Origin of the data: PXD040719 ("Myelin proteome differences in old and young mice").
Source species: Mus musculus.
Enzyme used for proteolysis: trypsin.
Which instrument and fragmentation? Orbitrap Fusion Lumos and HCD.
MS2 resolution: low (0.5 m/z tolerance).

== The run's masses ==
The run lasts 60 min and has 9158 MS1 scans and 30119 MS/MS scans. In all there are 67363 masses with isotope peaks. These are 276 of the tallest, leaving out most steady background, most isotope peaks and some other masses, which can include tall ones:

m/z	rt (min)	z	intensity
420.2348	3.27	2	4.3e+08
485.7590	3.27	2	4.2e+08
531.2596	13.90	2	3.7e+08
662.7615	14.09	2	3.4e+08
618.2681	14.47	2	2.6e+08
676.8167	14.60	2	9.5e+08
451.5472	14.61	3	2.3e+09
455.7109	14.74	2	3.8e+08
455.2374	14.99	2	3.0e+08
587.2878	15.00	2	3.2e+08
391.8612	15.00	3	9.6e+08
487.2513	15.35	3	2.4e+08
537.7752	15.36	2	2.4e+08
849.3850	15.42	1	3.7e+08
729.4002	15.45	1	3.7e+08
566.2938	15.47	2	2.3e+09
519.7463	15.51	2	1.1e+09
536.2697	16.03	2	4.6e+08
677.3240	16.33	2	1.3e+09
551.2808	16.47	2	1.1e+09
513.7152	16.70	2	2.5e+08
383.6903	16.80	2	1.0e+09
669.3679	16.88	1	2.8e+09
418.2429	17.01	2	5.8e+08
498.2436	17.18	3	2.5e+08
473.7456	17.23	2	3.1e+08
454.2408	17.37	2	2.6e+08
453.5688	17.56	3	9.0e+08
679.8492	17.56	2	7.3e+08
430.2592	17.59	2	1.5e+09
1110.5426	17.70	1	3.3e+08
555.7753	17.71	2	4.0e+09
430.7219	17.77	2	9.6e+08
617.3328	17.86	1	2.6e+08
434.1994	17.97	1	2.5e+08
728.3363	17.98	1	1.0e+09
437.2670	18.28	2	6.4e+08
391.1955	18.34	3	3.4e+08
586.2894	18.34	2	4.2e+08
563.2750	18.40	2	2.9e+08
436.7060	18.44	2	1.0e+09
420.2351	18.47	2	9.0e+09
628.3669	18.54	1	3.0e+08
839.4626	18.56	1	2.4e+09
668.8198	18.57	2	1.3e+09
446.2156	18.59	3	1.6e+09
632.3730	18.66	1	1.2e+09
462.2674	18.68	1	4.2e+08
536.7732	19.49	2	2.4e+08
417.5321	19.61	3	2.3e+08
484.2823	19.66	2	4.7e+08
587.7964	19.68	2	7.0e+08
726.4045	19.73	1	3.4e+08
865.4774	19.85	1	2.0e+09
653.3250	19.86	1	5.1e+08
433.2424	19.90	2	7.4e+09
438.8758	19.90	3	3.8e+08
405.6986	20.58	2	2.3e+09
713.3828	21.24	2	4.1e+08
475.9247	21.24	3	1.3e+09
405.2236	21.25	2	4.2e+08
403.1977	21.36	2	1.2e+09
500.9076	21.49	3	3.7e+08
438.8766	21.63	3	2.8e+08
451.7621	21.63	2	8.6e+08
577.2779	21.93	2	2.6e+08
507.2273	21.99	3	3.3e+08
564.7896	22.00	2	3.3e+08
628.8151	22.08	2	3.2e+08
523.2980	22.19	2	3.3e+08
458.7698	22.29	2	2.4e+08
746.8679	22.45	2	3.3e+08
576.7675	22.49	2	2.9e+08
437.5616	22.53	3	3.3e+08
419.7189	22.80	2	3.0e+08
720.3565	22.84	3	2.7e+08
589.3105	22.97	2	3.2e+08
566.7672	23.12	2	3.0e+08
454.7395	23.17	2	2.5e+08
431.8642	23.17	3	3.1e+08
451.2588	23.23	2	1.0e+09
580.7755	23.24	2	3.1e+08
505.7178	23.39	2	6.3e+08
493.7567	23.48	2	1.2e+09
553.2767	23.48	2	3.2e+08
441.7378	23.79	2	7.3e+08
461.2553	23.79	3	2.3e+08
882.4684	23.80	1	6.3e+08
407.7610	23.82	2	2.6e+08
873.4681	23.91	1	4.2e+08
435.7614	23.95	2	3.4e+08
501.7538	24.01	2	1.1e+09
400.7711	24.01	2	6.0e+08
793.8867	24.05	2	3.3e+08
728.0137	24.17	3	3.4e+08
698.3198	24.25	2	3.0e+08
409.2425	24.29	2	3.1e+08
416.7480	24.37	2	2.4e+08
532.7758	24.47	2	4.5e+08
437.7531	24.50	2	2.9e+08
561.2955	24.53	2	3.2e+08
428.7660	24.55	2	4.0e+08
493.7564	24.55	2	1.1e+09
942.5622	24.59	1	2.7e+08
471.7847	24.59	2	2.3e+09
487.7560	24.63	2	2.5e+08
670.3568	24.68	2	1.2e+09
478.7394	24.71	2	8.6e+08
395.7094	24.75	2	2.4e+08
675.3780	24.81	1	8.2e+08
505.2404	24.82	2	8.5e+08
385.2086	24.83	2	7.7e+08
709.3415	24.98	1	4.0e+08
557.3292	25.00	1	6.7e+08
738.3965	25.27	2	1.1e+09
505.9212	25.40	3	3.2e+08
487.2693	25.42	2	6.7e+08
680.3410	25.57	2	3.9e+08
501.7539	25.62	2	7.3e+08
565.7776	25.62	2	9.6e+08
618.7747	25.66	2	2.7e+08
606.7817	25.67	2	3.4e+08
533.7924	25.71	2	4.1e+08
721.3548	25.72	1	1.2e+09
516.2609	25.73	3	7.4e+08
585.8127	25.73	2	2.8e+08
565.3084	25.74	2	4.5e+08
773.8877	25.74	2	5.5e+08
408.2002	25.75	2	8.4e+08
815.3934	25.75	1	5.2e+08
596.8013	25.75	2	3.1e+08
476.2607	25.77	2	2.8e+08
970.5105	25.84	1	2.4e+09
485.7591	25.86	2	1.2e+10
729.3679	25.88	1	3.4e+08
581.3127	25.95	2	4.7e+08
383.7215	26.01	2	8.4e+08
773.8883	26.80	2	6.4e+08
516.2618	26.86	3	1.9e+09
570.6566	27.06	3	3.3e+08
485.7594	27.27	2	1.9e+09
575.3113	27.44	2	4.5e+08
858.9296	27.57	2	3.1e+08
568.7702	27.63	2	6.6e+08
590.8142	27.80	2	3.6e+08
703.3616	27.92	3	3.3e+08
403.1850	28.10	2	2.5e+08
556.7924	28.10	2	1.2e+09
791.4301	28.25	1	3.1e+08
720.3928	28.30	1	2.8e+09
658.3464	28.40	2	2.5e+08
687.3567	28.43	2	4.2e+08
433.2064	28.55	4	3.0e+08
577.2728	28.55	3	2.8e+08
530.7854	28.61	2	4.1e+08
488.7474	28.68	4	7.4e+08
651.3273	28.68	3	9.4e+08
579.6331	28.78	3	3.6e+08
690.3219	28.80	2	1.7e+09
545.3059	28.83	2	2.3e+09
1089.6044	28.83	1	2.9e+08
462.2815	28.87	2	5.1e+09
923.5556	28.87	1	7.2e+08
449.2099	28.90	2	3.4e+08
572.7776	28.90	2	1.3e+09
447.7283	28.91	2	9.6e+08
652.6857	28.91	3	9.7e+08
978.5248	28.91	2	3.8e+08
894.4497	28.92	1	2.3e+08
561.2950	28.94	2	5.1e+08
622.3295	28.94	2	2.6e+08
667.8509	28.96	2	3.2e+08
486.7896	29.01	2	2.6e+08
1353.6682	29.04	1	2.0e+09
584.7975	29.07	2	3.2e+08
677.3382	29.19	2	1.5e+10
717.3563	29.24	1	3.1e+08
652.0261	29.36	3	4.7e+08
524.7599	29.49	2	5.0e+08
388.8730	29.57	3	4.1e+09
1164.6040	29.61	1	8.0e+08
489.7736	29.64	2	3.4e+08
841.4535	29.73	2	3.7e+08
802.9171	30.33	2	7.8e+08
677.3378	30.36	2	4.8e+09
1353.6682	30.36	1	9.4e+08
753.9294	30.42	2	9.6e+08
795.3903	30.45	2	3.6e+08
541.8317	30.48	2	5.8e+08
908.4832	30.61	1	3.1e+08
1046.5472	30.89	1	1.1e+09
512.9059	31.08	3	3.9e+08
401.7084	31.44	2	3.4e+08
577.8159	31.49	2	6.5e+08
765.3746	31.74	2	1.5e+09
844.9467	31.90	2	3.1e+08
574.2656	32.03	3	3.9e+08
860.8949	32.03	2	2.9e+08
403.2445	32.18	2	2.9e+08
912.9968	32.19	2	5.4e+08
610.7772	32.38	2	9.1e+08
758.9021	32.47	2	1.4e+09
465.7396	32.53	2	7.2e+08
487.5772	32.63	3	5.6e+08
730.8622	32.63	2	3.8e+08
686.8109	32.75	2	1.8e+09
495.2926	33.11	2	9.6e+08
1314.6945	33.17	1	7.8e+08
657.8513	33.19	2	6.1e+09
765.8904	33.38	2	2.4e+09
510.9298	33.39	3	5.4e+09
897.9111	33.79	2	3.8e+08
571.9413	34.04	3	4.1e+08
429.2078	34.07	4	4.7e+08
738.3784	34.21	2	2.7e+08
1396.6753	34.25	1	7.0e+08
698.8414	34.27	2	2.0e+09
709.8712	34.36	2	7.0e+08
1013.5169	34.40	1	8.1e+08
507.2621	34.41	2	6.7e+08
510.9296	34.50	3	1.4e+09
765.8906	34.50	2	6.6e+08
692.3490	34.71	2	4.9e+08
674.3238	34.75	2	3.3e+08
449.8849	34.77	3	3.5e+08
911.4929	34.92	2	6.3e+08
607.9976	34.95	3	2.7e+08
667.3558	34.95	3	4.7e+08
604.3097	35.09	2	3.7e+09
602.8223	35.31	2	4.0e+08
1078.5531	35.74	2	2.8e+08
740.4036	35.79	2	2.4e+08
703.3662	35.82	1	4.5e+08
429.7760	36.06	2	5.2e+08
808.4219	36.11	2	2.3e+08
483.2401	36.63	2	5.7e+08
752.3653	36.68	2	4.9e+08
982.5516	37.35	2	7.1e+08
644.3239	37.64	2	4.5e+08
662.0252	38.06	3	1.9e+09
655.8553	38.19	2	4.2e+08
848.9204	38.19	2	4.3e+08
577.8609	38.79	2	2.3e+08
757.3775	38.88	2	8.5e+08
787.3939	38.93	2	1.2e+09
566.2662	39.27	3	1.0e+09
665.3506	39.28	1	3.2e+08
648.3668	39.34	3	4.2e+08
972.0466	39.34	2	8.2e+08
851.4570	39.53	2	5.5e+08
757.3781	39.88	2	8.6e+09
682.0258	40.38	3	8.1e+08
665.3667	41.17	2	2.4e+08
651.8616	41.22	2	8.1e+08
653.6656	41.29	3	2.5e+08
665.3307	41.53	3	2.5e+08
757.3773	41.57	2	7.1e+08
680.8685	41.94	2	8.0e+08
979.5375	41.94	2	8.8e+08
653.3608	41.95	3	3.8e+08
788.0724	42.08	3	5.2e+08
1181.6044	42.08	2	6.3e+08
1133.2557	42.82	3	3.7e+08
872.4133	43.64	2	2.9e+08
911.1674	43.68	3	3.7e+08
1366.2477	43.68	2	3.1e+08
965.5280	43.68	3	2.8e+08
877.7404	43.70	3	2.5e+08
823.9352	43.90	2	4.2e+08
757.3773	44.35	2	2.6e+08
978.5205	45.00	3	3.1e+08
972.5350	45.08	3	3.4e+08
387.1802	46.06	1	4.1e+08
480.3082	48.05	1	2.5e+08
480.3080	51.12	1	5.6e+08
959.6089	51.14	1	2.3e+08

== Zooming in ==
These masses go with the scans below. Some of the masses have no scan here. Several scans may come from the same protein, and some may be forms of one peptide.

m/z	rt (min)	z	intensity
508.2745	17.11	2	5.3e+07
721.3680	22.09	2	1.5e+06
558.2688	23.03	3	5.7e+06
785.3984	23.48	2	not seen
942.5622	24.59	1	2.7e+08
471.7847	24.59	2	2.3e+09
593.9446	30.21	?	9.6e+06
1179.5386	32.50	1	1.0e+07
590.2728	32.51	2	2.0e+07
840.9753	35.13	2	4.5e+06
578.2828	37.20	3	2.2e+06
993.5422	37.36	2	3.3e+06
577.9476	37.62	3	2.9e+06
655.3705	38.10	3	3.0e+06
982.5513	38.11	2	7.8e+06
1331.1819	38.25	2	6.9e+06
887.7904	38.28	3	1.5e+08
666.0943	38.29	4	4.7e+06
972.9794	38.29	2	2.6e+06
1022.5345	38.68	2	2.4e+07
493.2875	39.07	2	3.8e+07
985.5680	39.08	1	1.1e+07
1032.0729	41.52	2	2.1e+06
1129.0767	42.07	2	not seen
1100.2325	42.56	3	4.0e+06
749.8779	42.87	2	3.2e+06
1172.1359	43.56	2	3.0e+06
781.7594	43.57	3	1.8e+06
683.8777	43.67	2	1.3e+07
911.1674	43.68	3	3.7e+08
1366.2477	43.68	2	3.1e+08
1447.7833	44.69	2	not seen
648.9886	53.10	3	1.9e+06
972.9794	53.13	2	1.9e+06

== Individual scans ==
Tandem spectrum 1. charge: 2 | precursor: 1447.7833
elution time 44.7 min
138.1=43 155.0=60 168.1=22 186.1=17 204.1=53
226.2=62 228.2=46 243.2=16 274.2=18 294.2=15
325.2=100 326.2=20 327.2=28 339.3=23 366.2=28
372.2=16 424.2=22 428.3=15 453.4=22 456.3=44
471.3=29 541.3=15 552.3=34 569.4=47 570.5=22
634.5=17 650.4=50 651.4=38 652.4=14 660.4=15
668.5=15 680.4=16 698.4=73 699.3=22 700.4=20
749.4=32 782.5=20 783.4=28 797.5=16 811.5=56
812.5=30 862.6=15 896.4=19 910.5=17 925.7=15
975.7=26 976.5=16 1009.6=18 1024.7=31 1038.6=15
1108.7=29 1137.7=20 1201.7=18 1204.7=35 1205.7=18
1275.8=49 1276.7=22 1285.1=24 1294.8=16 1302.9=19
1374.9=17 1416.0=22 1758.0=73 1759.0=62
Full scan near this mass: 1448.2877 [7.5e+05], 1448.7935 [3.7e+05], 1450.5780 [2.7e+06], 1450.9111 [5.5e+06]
Annotated peaks:
1758.0	y18
1759.0	y18 isotope
650.4	y6
1275.8	y13
228.2	b2
1204.7	y12
552.3	b5
749.4	y7
1024.7	b9
327.2	b3
975.7	y9
1285.1	y25(2+)
424.2	b4
1276.7	y13 isotope
782.5	b7
1137.7	b10
1205.7	y12 isotope
634.5	b6-NH3
1374.9	y14 or b13-H2O
976.5	y9 isotope
294.2	y2
862.6	y8
Peptide call: VQVPQVMLELPGTQVAGGDLLVGEGIFK, very strong

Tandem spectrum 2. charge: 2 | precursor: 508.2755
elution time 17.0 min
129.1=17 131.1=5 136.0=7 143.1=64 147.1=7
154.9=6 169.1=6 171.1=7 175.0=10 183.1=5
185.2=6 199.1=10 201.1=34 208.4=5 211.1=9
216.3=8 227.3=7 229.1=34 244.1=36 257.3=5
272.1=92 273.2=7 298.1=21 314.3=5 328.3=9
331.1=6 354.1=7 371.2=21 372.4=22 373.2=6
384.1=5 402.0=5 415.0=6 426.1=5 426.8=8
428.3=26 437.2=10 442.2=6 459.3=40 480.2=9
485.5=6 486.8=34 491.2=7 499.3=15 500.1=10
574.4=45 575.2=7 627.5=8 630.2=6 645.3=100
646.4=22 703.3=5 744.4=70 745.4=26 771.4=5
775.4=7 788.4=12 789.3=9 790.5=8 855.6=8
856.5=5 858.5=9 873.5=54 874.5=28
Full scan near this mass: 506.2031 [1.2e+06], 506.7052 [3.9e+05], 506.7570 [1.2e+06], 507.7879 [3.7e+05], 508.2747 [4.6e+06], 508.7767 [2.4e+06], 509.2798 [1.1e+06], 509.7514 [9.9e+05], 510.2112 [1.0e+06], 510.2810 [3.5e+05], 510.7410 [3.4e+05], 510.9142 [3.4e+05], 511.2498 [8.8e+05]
Annotated peaks:
645.3	y6
272.1	b2
744.4	y7
143.1	b1
873.5	y8
574.4	y5
459.3	y4
244.1	y2 or a2
874.5	y8 isotope
428.3	y8-H2O(2+)
745.4	y7 isotope
646.4	y6 isotope
371.2	b3
129.1	y1-H2O
499.3	precursor-H2O(2+)
437.2	y8(2+)
147.1	y1
575.2	y5 isotope
Peptide call: (carb)-VEVADSKPK, strong

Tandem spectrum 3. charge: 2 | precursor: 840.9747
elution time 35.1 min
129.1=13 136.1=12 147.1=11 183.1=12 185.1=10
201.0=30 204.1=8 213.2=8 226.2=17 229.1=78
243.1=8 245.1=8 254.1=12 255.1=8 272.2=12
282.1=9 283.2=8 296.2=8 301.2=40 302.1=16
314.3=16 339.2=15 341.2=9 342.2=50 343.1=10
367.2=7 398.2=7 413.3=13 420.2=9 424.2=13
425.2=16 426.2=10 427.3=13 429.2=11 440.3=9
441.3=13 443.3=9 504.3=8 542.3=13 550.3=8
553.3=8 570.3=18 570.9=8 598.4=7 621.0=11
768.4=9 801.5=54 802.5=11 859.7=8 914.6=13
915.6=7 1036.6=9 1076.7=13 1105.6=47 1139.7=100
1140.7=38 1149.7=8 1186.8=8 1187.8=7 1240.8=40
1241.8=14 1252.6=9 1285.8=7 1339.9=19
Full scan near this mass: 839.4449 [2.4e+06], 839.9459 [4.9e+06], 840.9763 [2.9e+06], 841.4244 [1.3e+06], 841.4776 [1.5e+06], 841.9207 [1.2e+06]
Annotated peaks:
1139.7	y10
229.1	b2
801.5	y7
342.2	b3
1240.8	y11
1140.7	y10 isotope
201.0	a2
1339.9	y12
570.3	y10(2+)
314.3	a3
1241.8	y11 isotope
914.6	y8
129.1	y1-H2O
441.3	b4
413.3	a4
542.3	b5
147.1	y1
802.5	y7 isotope
621.0	y11(2+)
1149.7	a11
504.3	y4
915.6	y8 isotope
Peptide call: VEIVTPQLPTVEVEK, very strong

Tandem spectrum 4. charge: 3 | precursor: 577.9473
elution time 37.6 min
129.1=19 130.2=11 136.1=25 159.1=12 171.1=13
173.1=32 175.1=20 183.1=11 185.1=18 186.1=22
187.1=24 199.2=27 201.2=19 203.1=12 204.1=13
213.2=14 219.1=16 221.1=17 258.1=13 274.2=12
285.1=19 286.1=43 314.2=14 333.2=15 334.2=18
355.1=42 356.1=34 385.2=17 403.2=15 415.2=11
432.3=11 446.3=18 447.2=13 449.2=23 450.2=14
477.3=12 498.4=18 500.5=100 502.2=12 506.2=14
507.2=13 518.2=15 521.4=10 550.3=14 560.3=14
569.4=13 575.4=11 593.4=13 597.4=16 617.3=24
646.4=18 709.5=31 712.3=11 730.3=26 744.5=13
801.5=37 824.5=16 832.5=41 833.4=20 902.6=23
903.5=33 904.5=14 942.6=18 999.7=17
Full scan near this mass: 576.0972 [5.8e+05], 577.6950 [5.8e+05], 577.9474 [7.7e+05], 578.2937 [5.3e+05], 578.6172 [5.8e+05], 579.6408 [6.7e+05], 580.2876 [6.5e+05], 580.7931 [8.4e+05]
Annotated peaks:
832.5	y8
903.5	y9
730.3	b7
617.3	b6
187.1	y2-NH3
833.4	y8 isotope
175.1	a2
129.1	y1-H2O
646.4	y6
185.1	b2-H2O
446.3	y4
385.2	b4-H2O
403.2	b4
518.2	b5
333.2	y3
904.5	y9 isotope
314.2	b3-H2O
204.1	y2
203.1	b2
575.4	y5
415.2	b8(2+)
712.3	b7-H2O
Peptide call: DSEADVLVAGEAELEGK, very strong

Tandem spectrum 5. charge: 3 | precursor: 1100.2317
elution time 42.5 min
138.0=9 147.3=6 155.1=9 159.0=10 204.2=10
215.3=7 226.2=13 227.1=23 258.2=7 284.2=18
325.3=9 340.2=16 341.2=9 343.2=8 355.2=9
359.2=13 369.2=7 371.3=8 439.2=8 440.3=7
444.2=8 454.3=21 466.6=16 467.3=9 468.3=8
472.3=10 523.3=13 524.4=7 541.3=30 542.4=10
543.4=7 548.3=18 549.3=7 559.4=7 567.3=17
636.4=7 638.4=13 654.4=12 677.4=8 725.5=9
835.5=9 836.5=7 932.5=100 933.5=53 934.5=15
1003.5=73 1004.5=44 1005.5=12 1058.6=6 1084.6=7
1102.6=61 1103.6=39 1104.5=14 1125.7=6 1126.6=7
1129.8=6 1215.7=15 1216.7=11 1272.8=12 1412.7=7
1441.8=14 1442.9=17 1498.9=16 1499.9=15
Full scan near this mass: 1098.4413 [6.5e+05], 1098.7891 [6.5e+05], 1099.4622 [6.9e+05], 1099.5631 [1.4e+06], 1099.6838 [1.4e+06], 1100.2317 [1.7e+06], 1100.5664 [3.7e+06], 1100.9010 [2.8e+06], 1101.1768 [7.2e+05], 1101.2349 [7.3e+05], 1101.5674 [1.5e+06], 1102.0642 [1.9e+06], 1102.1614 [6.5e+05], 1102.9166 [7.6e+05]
Annotated peaks:
932.5	y10
1003.5	y11
1102.6	y12
933.5	y10 isotope
1004.5	y11 isotope
1103.6	y12 isotope
541.3	b6-H2O
454.3	b5-H2O
548.3	y6
284.2	b3-H2O
1498.9	y16
1215.7	y13
1499.9	y16 isotope
1441.8	y15
359.2	b4
654.4	b7-H2O
1216.7	y13 isotope
542.4	b6-H2O isotope
472.3	b5
835.5	y9
677.4	y7
1084.6	y12-H2O
549.3	y6 isotope
559.4	b6
1125.7	b11
Peptide call: STLGISLPQVELASFGEAGPEIVAPSAEGTAGSR, strong

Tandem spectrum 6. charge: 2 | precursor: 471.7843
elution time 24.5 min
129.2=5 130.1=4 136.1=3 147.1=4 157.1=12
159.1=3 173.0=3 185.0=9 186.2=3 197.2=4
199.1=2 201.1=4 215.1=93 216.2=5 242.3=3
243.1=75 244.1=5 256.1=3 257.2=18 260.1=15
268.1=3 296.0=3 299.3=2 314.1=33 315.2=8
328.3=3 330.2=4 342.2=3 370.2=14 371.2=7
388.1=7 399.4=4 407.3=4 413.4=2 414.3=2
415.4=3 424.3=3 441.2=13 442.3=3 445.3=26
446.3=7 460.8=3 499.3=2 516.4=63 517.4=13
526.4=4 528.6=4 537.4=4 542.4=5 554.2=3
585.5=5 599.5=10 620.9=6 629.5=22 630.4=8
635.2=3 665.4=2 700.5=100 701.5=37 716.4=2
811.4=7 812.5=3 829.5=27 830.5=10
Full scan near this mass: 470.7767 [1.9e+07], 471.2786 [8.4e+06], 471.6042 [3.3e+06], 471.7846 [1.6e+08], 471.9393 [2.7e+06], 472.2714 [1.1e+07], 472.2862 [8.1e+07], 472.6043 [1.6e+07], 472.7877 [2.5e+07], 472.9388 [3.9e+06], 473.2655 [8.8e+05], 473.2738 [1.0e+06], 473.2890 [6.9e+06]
Annotated peaks:
700.5	y7
215.1	a2
243.1	b2
516.4	y5
701.5	y7 isotope
314.1	b3
829.5	y8
445.3	y4
629.5	y6
260.1	y2
370.2	y3-H2O
517.4	y5 isotope
830.5	y8 isotope
630.4	y6 isotope
388.1	y3
811.4	y8-H2O
446.3	y4 isotope
129.2	y1-H2O
147.1	y1
537.4	b6-H2O
296.0	b3-H2O
242.3	y2-H2O
499.3	y5-NH3
665.4	b7-H2O
Peptide call: LEAIAGQLK, very strong

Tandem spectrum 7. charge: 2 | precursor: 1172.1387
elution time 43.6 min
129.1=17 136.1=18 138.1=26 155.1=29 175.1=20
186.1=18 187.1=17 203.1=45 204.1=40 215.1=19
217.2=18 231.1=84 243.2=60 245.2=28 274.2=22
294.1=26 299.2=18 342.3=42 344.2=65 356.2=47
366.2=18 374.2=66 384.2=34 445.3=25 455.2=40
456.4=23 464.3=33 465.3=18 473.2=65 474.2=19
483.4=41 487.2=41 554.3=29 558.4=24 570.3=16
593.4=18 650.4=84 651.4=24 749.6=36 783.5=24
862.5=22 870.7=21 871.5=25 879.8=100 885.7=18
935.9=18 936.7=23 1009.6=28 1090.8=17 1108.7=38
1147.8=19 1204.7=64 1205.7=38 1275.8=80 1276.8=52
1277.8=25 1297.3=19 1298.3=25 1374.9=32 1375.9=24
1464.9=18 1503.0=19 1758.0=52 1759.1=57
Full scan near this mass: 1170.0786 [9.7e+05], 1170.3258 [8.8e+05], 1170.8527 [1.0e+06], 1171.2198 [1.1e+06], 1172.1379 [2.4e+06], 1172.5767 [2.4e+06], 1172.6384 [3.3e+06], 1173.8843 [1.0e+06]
Against scan 1, this peptide measures about 551.29 Da lighter. Shared peaks include that scan's y2, y6, y7, y8, y12, y13 and y18. Shifted by that mass: that scan's b7 to 231.1 (b2 here), b9 to 473.2 (b4 here).
Annotated peaks:
879.8	y18(2+)
231.1	b2
650.4	y6
1275.8	y13
473.2	b4
344.2	b3
1204.7	y12
1759.1	y18 isotope
1276.8	y13 isotope
1758.0	y18
203.1	a2
455.2	b4-H2O
1205.7	y12 isotope
749.6	y7
464.3	y4
1374.9	y14
294.1	y2
445.3	a4
1375.9	y14 isotope
558.4	a5
651.4	y6 isotope
862.5	y8
870.7	y18-H2O(2+)
1503.0	y15
474.2	b4 isotope
1147.8	y11
935.9	y19(2+)
593.4	y5
129.1	y1-H2O
1090.8	y10
Peptide call: VMLELPGTQVAGGDLLVGEGIFK, very strong

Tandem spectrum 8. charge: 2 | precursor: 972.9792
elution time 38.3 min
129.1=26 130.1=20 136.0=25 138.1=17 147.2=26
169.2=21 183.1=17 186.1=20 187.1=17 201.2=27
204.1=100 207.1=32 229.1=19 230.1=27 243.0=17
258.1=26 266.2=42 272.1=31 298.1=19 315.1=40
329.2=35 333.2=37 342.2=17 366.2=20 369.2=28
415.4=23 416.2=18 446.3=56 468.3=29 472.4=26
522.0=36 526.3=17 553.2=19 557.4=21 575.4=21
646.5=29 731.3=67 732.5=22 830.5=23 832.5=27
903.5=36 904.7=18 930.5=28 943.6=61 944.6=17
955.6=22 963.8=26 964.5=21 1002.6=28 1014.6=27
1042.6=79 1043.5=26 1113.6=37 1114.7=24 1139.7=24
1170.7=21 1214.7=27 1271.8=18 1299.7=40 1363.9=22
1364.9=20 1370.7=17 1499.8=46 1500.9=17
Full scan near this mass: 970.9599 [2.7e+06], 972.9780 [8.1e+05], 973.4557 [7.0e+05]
Against scan 4, this peptide measures about 213.12 Da heavier. Shared peaks include scan 4's y2, y3, y4, y5, y6, y8 and y9. Shifted by that mass, divided by the ion's charge: scan 4's b2 to 416.2 (b4 here), b5 to 731.3 (b7 here), b6 to 830.5 (b8 here), b7 to 943.6 (b9 here), b8(2+) to 522.0 (b10(2+) here).
Annotated peaks:
204.1	y2
1042.6	b10
731.3	b7
943.6	b9
446.3	y4
1499.8	b15
1299.7	b13
1113.6	b11
333.2	y3
903.5	y9
522.0	b10(2+)
329.2	b3
646.5	y6
1002.6	y10
1014.6	a10
1214.7	y12
832.5	y8
1043.5	b10 isotope
129.1	y1-H2O
963.8	precursor-H2O(2+)
472.4	b9(2+)
147.2	y1
1114.7	b11 isotope
830.5	b8
732.5	b7 isotope
557.4	y5-H2O or b11(2+)
575.4	y5
1170.7	b12
186.1	a2 or y2-H2O
904.7	y9 isotope
416.2	b4
944.6	b9 isotope
1500.9	b15 isotope
1370.7	b14
Peptide call: GRDSEADVLVAGEAELEGK, very strong

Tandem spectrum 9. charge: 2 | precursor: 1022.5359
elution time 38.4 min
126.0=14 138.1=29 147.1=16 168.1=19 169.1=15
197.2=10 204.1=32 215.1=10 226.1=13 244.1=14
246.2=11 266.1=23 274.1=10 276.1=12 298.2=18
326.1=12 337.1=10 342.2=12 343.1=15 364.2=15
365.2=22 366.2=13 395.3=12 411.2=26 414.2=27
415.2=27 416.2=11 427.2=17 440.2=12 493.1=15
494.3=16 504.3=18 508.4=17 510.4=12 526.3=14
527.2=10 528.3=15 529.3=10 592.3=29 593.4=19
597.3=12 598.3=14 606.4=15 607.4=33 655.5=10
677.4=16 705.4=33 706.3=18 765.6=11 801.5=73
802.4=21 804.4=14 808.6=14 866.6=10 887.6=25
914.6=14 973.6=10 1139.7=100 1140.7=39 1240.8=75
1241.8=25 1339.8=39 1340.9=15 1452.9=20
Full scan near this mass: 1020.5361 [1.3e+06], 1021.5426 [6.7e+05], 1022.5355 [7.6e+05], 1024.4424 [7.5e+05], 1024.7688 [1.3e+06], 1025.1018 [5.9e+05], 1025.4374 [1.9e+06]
Compared with scan 3, the neutral mass is about 363.12 Da heavier. The peaks in common include that scan's y1, y4, y7, y8, y10, y11 and y12. Shifted by that mass: scan 3's b2 to 592.3 (b5 here), b3 to 705.4 (b6 here), b4 to 804.4 (b7 here).
Annotated peaks:
1139.7	y10
1240.8	y11
801.5	y7
1339.8	y12
1140.7	y10 isotope
705.4	b6
607.4	b6-H3PO4
592.3	b5
1241.8	y11 isotope
887.6	b8-H2O
266.1	b3-H3PO4
802.4	y7 isotope
1452.9	y13
504.3	y4
706.3	b6 isotope
677.4	a6
147.1	y1
494.3	b5-H3PO4
364.2	b3
1340.9	y12 isotope
804.4	b7
914.6	y8
276.1	y2
197.2	b2
Peptide call: VPS(ph)VEIVTPQLPTVEVEK, very strong

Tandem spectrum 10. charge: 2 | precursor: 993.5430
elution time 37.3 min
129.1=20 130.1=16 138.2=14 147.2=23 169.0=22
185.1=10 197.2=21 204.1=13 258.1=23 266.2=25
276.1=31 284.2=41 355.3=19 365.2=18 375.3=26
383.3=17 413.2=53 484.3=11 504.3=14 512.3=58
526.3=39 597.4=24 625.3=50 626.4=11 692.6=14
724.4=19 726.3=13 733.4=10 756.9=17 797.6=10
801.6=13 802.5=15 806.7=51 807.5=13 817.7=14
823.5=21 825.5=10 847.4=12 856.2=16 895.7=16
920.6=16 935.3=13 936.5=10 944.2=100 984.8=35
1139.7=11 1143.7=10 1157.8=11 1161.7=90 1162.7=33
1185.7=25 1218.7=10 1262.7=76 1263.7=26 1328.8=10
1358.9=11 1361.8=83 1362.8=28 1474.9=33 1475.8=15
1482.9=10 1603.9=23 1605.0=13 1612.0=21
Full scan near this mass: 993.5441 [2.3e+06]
Compared with scan 9, the neutral mass is about 57.99 Da lighter. The peaks in common include that scan's b2, y1 and y2.
Annotated peaks:
944.2	y17(2+)
1161.7	y10
1361.8	y12
1262.7	y11
512.3	b5
625.3	y5
284.2	b3
526.3	y4
984.8	precursor-H2O(2+)
1162.7	y10 isotope
1474.9	y13
276.1	y2
1362.8	y12 isotope
1263.7	y11 isotope
375.3	y3
266.2	b3-H2O
597.4	a6
1603.9	y14
147.2	y1
169.0	a2
823.5	y7
1612.0	b15
197.2	b2
129.1	y1-H2O
724.4	b7
355.3	a4
365.2	b4-H2O
383.3	b4
895.7	y16(2+)
1475.8	y13 isotope
802.5	y14(2+)
1605.0	y14 isotope
726.3	y6
484.3	a5
626.4	y5 isotope
825.5	b8
1143.7	y10-H2O
797.6	a8
Peptide call: VPSVEIVTPQLPTVEVEK with a sodium ion in place of a proton (+21.982 Da); the site is not settled, strong

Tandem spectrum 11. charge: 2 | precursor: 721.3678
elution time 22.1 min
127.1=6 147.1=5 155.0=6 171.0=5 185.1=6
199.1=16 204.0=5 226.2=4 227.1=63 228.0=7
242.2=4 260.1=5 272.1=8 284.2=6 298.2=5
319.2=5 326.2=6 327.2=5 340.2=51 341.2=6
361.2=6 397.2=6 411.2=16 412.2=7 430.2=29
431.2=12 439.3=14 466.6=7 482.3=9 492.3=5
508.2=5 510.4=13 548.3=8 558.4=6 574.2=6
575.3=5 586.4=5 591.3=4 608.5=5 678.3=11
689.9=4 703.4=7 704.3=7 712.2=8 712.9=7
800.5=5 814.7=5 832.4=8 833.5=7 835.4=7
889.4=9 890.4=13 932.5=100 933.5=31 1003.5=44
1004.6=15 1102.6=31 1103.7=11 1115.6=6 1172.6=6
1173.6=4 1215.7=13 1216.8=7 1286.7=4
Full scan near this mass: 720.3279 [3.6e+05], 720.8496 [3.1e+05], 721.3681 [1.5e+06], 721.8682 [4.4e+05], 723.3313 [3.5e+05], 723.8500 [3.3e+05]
Compared with scan 5, this peptide measures about 1856.95 Da lighter. Shared peaks include scan 5's y6, y9, y10, y11, y12 and y13.
Annotated peaks:
932.5	y10
227.1	b2
340.2	b3
1003.5	y11
933.5	y10 isotope
1102.6	y12
411.2	a4
199.1	a2
1004.6	y11 isotope
439.3	b4
1215.7	y13
510.4	b5
1103.7	y12 isotope
482.3	a5
712.2	precursor-H2O(2+)
548.3	y6
1216.8	y13 isotope
835.4	y9
608.5	y13(2+)
492.3	b5-H2O
319.2	y3
Peptide call: PEIVAPSAEGTAGSR, very strong

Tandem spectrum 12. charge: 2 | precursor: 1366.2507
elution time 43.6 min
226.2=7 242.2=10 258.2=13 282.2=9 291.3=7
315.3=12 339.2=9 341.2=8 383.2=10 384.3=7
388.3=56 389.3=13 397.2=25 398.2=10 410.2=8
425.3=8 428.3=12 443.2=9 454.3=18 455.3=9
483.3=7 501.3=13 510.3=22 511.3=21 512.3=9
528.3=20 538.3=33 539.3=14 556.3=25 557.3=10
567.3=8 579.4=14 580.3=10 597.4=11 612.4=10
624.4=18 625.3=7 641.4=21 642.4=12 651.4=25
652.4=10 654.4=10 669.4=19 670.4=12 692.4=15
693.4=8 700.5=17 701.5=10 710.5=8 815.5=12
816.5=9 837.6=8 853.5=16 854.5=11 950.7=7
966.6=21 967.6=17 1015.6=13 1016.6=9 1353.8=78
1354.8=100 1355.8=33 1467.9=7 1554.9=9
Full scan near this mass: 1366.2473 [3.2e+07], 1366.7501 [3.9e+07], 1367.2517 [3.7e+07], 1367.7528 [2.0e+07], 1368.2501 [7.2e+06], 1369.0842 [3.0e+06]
Annotated peaks:
1353.8	y13
388.3	y4
538.3	b7-H2O
651.4	b8-H2O
556.3	b7
641.4	a8
528.3	a7
669.4	b8
700.5	y7
539.3	b7-H2O isotope
1015.6	y10
389.3	y4 isotope
501.3	y5
815.5	y8
315.3	b4
701.5	y7 isotope
652.4	b8-H2O isotope
612.4	y6-NH3
557.3	b7 isotope
1016.6	y10 isotope
443.2	b6
837.6	b10
425.3	b6-H2O
291.3	y3
483.3	y5-H2O
950.7	b11
Peptide call: GAGEAGLLPALDLSIPQLSLDAQLPSGK, strong

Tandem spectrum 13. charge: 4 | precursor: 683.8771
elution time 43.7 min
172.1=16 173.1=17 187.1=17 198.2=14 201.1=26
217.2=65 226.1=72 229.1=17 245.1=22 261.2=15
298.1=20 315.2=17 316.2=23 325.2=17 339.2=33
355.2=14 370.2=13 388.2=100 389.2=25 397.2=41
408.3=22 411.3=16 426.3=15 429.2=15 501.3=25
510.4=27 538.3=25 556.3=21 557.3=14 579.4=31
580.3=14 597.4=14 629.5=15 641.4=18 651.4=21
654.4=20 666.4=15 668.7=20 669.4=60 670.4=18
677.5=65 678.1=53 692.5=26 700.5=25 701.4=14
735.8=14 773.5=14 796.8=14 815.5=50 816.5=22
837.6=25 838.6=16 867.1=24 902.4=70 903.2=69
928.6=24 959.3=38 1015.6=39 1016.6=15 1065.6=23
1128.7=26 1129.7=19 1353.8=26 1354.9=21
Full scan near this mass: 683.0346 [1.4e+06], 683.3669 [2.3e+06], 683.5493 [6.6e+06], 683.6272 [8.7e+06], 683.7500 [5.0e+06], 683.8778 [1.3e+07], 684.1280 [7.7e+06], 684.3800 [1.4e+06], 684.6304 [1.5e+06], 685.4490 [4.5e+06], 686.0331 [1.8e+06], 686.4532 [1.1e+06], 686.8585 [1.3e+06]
Annotated peaks:
388.2	y4
902.4	b19(2+)
677.5	y13(2+)
669.4	b8
815.5	y8
1015.6	y10
959.3	b20(2+)
1128.7	y11
1353.8	y13
389.2	y4 isotope
538.3	b7-H2O
501.3	y5
700.5	y7
837.6	b10
928.6	y9
1065.6	b12
408.3	y8(2+)
816.5	y8 isotope
556.3	b7
651.4	b8-H2O
1354.9	y13 isotope
1129.7	y11 isotope
641.4	a8
670.4	b8 isotope
315.2	b4
838.6	b10 isotope
629.5	y6
701.4	y7 isotope
370.2	y4-H2O
Peptide call: GAGEAGLLPALDLSIPQLSLDAQLPSGK at M+1, very strong

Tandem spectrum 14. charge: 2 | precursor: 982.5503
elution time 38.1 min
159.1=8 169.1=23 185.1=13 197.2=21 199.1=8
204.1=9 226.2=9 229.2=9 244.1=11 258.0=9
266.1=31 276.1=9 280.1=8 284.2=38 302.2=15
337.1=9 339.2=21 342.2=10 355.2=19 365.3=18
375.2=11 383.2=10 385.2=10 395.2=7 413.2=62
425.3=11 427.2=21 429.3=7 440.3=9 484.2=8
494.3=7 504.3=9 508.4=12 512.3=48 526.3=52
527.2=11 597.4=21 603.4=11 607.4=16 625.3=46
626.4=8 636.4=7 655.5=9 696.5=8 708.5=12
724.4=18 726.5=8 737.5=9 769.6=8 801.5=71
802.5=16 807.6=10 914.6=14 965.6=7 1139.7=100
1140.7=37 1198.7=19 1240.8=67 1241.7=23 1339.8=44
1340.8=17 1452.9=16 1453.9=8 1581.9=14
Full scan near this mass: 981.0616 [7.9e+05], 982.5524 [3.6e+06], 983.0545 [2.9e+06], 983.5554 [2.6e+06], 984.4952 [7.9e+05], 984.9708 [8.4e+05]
Against scan 10, the neutral mass is about 21.99 Da lighter. Shared peaks include that scan's b2, b3, b4, b5, b7, y2 and y3. Shifted by that mass: scan 10's y4 to 504.3, y5 to 603.4, y7 to 801.5, y10 to 1139.7, y11 to 1240.8.
Annotated peaks:
1139.7	y10
801.5	y7
1240.8	y11
512.3	b5
625.3	b6
1339.8	y12
284.2	b3
1140.7	y10 isotope
266.1	b3-H2O
169.1	a2
1241.7	y11 isotope
597.4	a6
197.2	b2
355.2	a4
724.4	b7
365.3	b4-H2O
1340.8	y12 isotope
1452.9	y13
802.5	y7 isotope
607.4	b6-H2O
914.6	y8
1581.9	y14
375.2	y3
603.4	y5
807.6	b8-H2O
383.2	b4
276.1	y2
504.3	y4
626.4	b6 isotope
1453.9	y13 isotope
696.5	a7
494.3	b5-H2O
Peptide call: VPSVEIVTPQLPTVEVEK, very strong

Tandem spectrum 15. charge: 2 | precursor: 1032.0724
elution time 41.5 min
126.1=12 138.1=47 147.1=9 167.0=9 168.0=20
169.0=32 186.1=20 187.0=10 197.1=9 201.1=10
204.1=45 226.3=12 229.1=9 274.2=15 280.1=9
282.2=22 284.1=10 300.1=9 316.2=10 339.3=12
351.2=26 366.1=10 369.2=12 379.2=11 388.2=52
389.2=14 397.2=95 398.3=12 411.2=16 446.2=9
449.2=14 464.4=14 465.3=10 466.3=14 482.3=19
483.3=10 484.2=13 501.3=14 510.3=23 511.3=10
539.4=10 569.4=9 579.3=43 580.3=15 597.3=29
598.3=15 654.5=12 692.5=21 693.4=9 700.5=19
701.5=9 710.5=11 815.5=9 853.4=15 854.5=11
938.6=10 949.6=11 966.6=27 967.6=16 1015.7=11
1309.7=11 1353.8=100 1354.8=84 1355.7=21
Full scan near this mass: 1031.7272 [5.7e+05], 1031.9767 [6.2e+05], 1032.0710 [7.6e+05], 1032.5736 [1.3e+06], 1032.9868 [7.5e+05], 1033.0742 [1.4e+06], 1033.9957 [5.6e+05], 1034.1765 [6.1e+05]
Relative to scan 12, the neutral mass is about 668.36 Da lighter. Recurring here: scan 12's y4, y5, y7, y8, y10 and y13. Shifted by that mass: scan 12's b10 to 169.0 (b2 here), b11 to 282.2 (b3 here).
Annotated peaks:
1353.8	y13
397.2	b4
1354.8	y13 isotope
388.2	y4
204.1	y2
579.3	b6-H2O
169.0	b2
597.3	b6
510.3	b5
282.2	b3
692.5	b7-H2O
186.1	y2-H2O
482.3	a5
700.5	y7
274.2	y3-NH3
580.3	b6-H2O isotope
598.3	b6 isotope
389.2	y4 isotope
501.3	y5
398.3	b4 isotope
369.2	a4
1015.7	y10
710.5	b7
379.2	b4-H2O
511.3	b5 isotope
147.1	y1
701.5	y7 isotope
693.4	b7-H2O isotope
569.4	a6
815.5	y8
Peptide call: PALDLSIPQLSLDAQLPSGK, very strong

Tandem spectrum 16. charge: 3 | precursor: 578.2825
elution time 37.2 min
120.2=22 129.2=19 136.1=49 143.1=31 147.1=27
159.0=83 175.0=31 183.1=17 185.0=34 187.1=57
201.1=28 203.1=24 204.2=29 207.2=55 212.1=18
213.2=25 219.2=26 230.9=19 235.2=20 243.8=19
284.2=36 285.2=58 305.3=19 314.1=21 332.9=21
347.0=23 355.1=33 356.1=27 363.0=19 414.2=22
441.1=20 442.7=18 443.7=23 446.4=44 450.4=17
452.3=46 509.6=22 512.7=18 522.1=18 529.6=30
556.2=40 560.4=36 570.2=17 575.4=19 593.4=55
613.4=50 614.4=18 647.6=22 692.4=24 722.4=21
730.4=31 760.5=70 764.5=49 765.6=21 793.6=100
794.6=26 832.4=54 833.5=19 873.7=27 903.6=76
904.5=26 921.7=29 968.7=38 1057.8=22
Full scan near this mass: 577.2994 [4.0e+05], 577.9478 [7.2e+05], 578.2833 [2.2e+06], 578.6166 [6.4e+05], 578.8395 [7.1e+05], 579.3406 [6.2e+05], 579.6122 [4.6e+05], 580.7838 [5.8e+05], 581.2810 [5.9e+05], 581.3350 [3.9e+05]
Annotated peaks:
793.6	b16(2+)
903.6	y9
832.4	y8
452.3	y9(2+)
446.4	y4
730.4	b7
175.0	a2
204.2	y2
147.1	y1
904.5	y9 isotope
203.1	b2
314.1	b3-H2O
575.4	y5
129.2	y1-H2O
833.5	y8 isotope
Peptide call: DSEADVLVAGEAELEGK at M+1, very strong

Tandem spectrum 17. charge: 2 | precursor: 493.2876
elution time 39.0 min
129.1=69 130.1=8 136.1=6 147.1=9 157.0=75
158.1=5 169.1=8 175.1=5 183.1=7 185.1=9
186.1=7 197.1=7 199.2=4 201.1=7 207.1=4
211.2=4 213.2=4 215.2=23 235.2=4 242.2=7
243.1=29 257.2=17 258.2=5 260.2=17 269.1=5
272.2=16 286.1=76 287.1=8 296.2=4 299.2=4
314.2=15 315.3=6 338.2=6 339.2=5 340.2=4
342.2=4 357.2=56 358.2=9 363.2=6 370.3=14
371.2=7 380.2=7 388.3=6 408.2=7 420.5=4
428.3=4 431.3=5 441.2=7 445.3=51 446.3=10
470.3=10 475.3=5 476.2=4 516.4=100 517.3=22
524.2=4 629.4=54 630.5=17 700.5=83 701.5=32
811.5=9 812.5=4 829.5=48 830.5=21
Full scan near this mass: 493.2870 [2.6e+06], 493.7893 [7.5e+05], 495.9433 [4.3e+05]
Against scan 6, the neutral mass is about 43.01 Da heavier. Shared peaks include that scan's y1, y2, y3, y4, y5, y6, y7 and y8. Shifted by that mass: that scan's b2 to 286.1, b3 to 357.2.
Annotated peaks:
516.4	y5
700.5	y7
286.1	b2
157.0	b1
129.1	a1
357.2	b3
629.4	y6
445.3	y4
829.5	y8
701.5	y7 isotope
243.1	y2-NH3
517.3	y5 isotope
830.5	y8 isotope
630.5	y6 isotope
260.2	y2
370.3	y3-H2O
446.3	y4 isotope
470.3	b4
358.2	b3 isotope
147.1	y1
811.5	y8-H2O or a8
242.2	y2-H2O
388.3	y3
428.3	y4-NH3
Peptide call: (carb)-LEAIAGQLK, strong

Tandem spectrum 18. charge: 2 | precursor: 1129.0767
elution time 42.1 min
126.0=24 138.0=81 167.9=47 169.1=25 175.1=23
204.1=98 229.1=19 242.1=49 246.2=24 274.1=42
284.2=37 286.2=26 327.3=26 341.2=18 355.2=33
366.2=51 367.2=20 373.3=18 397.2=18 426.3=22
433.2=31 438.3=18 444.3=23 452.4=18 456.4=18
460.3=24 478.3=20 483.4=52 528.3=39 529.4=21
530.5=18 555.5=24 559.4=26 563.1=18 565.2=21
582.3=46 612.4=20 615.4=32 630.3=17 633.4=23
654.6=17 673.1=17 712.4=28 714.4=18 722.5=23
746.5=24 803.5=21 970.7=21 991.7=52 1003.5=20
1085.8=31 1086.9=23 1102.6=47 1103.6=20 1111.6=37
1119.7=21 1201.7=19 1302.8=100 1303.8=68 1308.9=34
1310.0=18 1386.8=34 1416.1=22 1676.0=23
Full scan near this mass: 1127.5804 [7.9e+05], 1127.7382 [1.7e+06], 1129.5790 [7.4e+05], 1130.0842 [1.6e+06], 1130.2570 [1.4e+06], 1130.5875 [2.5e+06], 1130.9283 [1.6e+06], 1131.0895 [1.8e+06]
Annotated peaks:
483.4	b5
242.1	b3
1102.6	y10
582.3	b6
1386.8	y13
355.2	b4
327.3	a4
286.2	y2-NH3
746.5	y6
175.1	y1
1676.0	y16
565.2	b6-NH3
803.5	y7
1003.5	y9
1103.6	y10 isotope
1201.7	y11
Peptide call: PSGLQVSTTGQVVAEGQESVQR, very strong

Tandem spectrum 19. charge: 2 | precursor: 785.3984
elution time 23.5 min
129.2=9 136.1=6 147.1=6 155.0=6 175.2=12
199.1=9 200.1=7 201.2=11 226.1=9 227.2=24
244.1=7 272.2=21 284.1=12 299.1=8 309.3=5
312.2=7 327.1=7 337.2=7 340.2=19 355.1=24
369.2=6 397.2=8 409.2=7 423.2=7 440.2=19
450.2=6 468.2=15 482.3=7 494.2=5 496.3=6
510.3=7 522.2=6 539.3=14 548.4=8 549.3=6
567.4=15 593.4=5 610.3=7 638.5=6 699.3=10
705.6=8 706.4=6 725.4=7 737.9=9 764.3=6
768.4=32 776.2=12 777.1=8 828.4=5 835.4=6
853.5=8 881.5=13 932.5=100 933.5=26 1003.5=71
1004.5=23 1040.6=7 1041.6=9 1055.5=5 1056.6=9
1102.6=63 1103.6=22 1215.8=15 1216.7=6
Compared with scan 11, the neutral mass is about 128.06 Da heavier. Recurring here: that scan's y6, y9, y10, y11, y12 and y13. Moved by the same mass: scan 11's b2 to 355.1 (b4 here), b3 to 468.2 (b5 here), b4 to 567.4 (b6 here), b5 to 638.5 (b7 here).
Annotated peaks:
932.5	y10
1003.5	y11
1102.6	y12
933.5	y10 isotope
355.1	b4
1004.5	y11 isotope
1103.6	y12 isotope
440.2	a5
468.2	b5
1215.8	y13
567.4	b6
539.3	a6
175.2	y1
129.2	b2
226.1	b3
548.4	y6
409.2	y9-H2O(2+)
610.3	a7
327.1	a4
337.2	b4-H2O
244.1	y2-H2O
638.5	b7
835.4	y9
1216.7	y13 isotope
450.2	b5-H2O
Peptide call: AGPEIVAPSAEGTAGSR, very strong

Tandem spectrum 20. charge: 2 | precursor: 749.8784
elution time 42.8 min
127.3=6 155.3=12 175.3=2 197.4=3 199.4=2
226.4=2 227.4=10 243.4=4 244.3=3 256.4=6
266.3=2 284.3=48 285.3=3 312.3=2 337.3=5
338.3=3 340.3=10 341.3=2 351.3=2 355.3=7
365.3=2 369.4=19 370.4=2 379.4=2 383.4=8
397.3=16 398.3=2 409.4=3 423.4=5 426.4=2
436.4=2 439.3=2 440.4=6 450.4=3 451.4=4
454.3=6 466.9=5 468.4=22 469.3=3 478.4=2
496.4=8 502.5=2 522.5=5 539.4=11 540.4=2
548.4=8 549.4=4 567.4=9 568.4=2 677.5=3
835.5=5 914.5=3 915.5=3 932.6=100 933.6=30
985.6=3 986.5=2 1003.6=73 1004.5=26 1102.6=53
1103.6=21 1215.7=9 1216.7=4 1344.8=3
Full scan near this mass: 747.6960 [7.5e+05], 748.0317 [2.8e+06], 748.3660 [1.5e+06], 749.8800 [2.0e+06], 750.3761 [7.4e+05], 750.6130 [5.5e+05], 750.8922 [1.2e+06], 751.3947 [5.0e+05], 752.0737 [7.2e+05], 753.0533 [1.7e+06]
Against scan 11, the neutral mass is about 57.02 Da heavier. The peaks in common include that scan's y6, y9, y10, y11, y12 and y13. Moved by the same mass: that scan's b2 to 284.3 (b3 here), b3 to 397.3 (b4 here), b4 to 496.4 (b5 here), b5 to 567.4 (b6 here).
Annotated peaks:
932.6	y10
1003.6	y11
1102.6	y12
284.3	b3
933.6	y10 isotope
1004.5	y11 isotope
468.4	a5
1103.6	y12 isotope
369.4	a4
397.3	b4
155.3	b2
539.4	a6
567.4	b6
1215.7	y13
496.4	b5
548.4	y6
127.3	a2
256.4	a3
466.9	y10(2+)
835.5	y9
1216.7	y13 isotope
1344.8	y14
914.5	y10-H2O
677.5	y7
985.6	y11-H2O
502.5	y11(2+)
398.3	b4 isotope
266.3	b3-H2O
175.3	y1
379.4	b4-H2O
568.4	b6 isotope
478.4	b5-H2O
Peptide call: GPEIVAPSAEGTAGSR, very strong

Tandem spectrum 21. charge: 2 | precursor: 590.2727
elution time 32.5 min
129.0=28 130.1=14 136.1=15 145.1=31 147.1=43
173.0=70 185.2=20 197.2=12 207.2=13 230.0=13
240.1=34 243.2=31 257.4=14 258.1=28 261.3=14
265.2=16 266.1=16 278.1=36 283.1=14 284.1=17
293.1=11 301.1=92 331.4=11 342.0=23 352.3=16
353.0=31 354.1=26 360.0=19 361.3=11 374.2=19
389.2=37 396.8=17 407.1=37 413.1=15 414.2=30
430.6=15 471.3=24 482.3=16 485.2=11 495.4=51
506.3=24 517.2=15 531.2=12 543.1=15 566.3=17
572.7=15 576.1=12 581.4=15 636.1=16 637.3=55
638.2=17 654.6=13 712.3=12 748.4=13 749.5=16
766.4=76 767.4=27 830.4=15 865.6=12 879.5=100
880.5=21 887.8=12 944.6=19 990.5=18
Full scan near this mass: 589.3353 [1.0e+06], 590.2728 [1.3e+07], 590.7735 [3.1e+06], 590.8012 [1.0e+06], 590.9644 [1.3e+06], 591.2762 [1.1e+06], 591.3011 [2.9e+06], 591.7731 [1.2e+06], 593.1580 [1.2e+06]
Annotated peaks:
879.5	y7
301.1	b2
766.4	y6
173.0	b1
637.3	y5
147.1	y1
407.1	y3
389.2	y3-H2O
278.1	y2
145.1	a1
414.2	b3
129.0	y1-H2O
767.4	y6 isotope
506.3	y4
880.5	y7 isotope
990.5	y8-NH3
284.1	b2-NH3
638.2	y5 isotope
581.4	precursor-H2O(2+)
543.1	b4
283.1	b2-H2O
Peptide call: (carb)-EQLEMVEMK, strong

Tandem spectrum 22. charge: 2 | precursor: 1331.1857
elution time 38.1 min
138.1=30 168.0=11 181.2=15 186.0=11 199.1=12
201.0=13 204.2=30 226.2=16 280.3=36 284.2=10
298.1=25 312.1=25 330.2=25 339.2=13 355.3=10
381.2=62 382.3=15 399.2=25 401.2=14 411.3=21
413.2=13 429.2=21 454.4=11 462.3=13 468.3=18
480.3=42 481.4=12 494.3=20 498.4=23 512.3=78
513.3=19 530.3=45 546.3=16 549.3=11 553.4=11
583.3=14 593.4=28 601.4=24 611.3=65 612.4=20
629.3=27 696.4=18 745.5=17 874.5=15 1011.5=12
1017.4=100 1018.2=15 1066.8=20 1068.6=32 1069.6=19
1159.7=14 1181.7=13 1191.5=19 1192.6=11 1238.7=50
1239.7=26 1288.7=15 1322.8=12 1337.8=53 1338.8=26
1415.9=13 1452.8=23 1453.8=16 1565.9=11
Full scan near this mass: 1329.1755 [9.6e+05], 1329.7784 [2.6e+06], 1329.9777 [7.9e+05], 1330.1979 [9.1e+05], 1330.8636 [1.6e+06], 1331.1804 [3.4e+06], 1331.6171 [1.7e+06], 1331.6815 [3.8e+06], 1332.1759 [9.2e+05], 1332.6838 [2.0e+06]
Annotated peaks:
1017.4	y20(2+)
512.3	b5-H2O
611.3	b6-H2O
1337.8	y14
1238.7	y13
530.3	b5
1068.6	y11
629.3	b6
1338.8	y14 isotope
1239.7	y13 isotope
330.2	b3
601.4	a6
1452.8	y15
429.2	b4
411.3	b4-H2O
1066.8	y21(2+)
612.4	b6-H2O isotope
513.3	b5-H2O isotope
1069.6	y11 isotope
745.5	y8
546.3	y6
1453.8	y15 isotope
874.5	y9
401.2	a4 or y4-NH3
1181.7	y12
1011.5	y10
1565.9	y16
Peptide call: MPTVTVPQLELDVGLGHEAQAGEAAK, very strong

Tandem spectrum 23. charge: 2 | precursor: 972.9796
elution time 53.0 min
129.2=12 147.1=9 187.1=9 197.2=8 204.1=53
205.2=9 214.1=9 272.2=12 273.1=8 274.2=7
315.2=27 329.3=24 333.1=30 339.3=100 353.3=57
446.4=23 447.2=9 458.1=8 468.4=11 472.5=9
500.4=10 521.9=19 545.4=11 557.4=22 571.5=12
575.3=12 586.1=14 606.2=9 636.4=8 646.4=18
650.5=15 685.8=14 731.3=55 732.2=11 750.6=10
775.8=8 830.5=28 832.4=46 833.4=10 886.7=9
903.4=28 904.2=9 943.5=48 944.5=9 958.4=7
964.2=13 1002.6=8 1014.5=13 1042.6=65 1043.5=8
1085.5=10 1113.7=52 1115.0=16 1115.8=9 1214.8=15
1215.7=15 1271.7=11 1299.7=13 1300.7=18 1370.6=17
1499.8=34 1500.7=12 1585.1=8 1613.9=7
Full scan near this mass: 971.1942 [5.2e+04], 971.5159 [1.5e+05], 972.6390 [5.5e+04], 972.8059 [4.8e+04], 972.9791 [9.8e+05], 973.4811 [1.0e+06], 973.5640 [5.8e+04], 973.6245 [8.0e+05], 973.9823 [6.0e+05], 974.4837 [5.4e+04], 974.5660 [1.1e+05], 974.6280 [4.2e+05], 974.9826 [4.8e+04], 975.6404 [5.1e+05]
The same precursor as scan 8, but 15 min later. Shared peaks include scan 8's y3, y4, y5, y6, y8, y9, y10 and y12.
Annotated peaks:
1042.6	b10
731.3	b7
204.1	y2
1113.7	b11
943.5	b9
832.4	y8
1499.8	b15
333.1	y3
903.4	y9
830.5	b8
315.2	y3-H2O
329.3	b3
446.4	y4
557.4	y5-H2O or b11(2+)
521.9	b10(2+)
646.4	y6
1370.6	b14
650.5	b13(2+)
1214.8	y12
586.1	b12(2+)
685.8	b14(2+)
1299.7	b13
964.2	precursor-H2O(2+)
1500.7	b15 isotope
129.2	y1-H2O
575.3	y5
545.4	b5
732.2	b7 isotope
750.6	b15(2+)
833.4	y8 isotope
147.1	y1
904.2	y9 isotope
187.1	y2-NH3
472.5	b9(2+)
214.1	b2
944.5	b9 isotope
1002.6	y10
197.2	b2-NH3
1043.5	b10 isotope
Peptide call: GRDSEADVLVAGEAELEGK, very strong

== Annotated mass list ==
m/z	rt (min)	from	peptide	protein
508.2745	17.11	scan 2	(carb)-VEVADSKPK	Prx
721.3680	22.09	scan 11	PEIVAPSAEGTAGSR	Prx
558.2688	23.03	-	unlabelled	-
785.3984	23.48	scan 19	AGPEIVAPSAEGTAGSR	Prx
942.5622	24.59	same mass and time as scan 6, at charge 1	LEAIAGQLK	Prx
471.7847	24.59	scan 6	LEAIAGQLK	Prx
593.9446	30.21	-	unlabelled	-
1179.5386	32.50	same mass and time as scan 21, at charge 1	(carb)-EQLEMVEMK	Prx
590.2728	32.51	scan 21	(carb)-EQLEMVEMK	Prx
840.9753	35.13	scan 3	VEIVTPQLPTVEVEK	Prx
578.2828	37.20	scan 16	DSEADVLVAGEAELEGK at M+1	Prx
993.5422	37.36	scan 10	VPSVEIVTPQLPTVEVEK plus a sodium ion in place of a proton (+21.982 Da), site not determined	Prx
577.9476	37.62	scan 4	DSEADVLVAGEAELEGK	Prx
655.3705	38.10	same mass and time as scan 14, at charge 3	VPSVEIVTPQLPTVEVEK	Prx
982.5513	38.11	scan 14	VPSVEIVTPQLPTVEVEK	Prx
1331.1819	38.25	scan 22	MPTVTVPQLELDVGLGHEAQAGEAAK	Prx
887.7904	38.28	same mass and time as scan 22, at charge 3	MPTVTVPQLELDVGLGHEAQAGEAAK	Prx
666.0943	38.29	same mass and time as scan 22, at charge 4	MPTVTVPQLELDVGLGHEAQAGEAAK	Prx
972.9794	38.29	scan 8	GRDSEADVLVAGEAELEGK	Prx
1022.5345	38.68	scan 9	VPS(ph)VEIVTPQLPTVEVEK	Prx
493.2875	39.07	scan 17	(carb)-LEAIAGQLK	Prx
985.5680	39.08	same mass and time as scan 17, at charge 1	(carb)-LEAIAGQLK	Prx
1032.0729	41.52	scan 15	PALDLSIPQLSLDAQLPSGK	Prx
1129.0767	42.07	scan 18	PSGLQVSTTGQVVAEGQESVQR	Prx
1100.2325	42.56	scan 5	STLGISLPQVELASFGEAGPEIVAPSAEGTAGSR	Prx
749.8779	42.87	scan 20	GPEIVAPSAEGTAGSR	Prx
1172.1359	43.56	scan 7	VMLELPGTQVAGGDLLVGEGIFK	Prx
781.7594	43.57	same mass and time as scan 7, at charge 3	VMLELPGTQVAGGDLLVGEGIFK	Prx
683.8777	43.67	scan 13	GAGEAGLLPALDLSIPQLSLDAQLPSGK at M+1	Prx
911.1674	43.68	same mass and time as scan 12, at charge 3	GAGEAGLLPALDLSIPQLSLDAQLPSGK	Prx
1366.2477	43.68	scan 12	GAGEAGLLPALDLSIPQLSLDAQLPSGK	Prx
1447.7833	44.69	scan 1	VQVPQVMLELPGTQVAGGDLLVGEGIFK	Prx
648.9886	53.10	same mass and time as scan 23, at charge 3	GRDSEADVLVAGEAELEGK	Prx
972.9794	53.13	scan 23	GRDSEADVLVAGEAELEGK	Prx

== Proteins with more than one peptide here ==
- Scans 1, 2, 3, 4, 5, 6, 7, 8, 9, 10, 11, 12, 13, 14, 15, 16, 17, 18, 19, 20, 21, 22 and 23: 17 peptides of Periaxin (Prx, O55103). These scans cover residues 846-872, 927-963, 976-994, 1033-1041, 1064-1085 and 1087-1174 of its 1391 residues.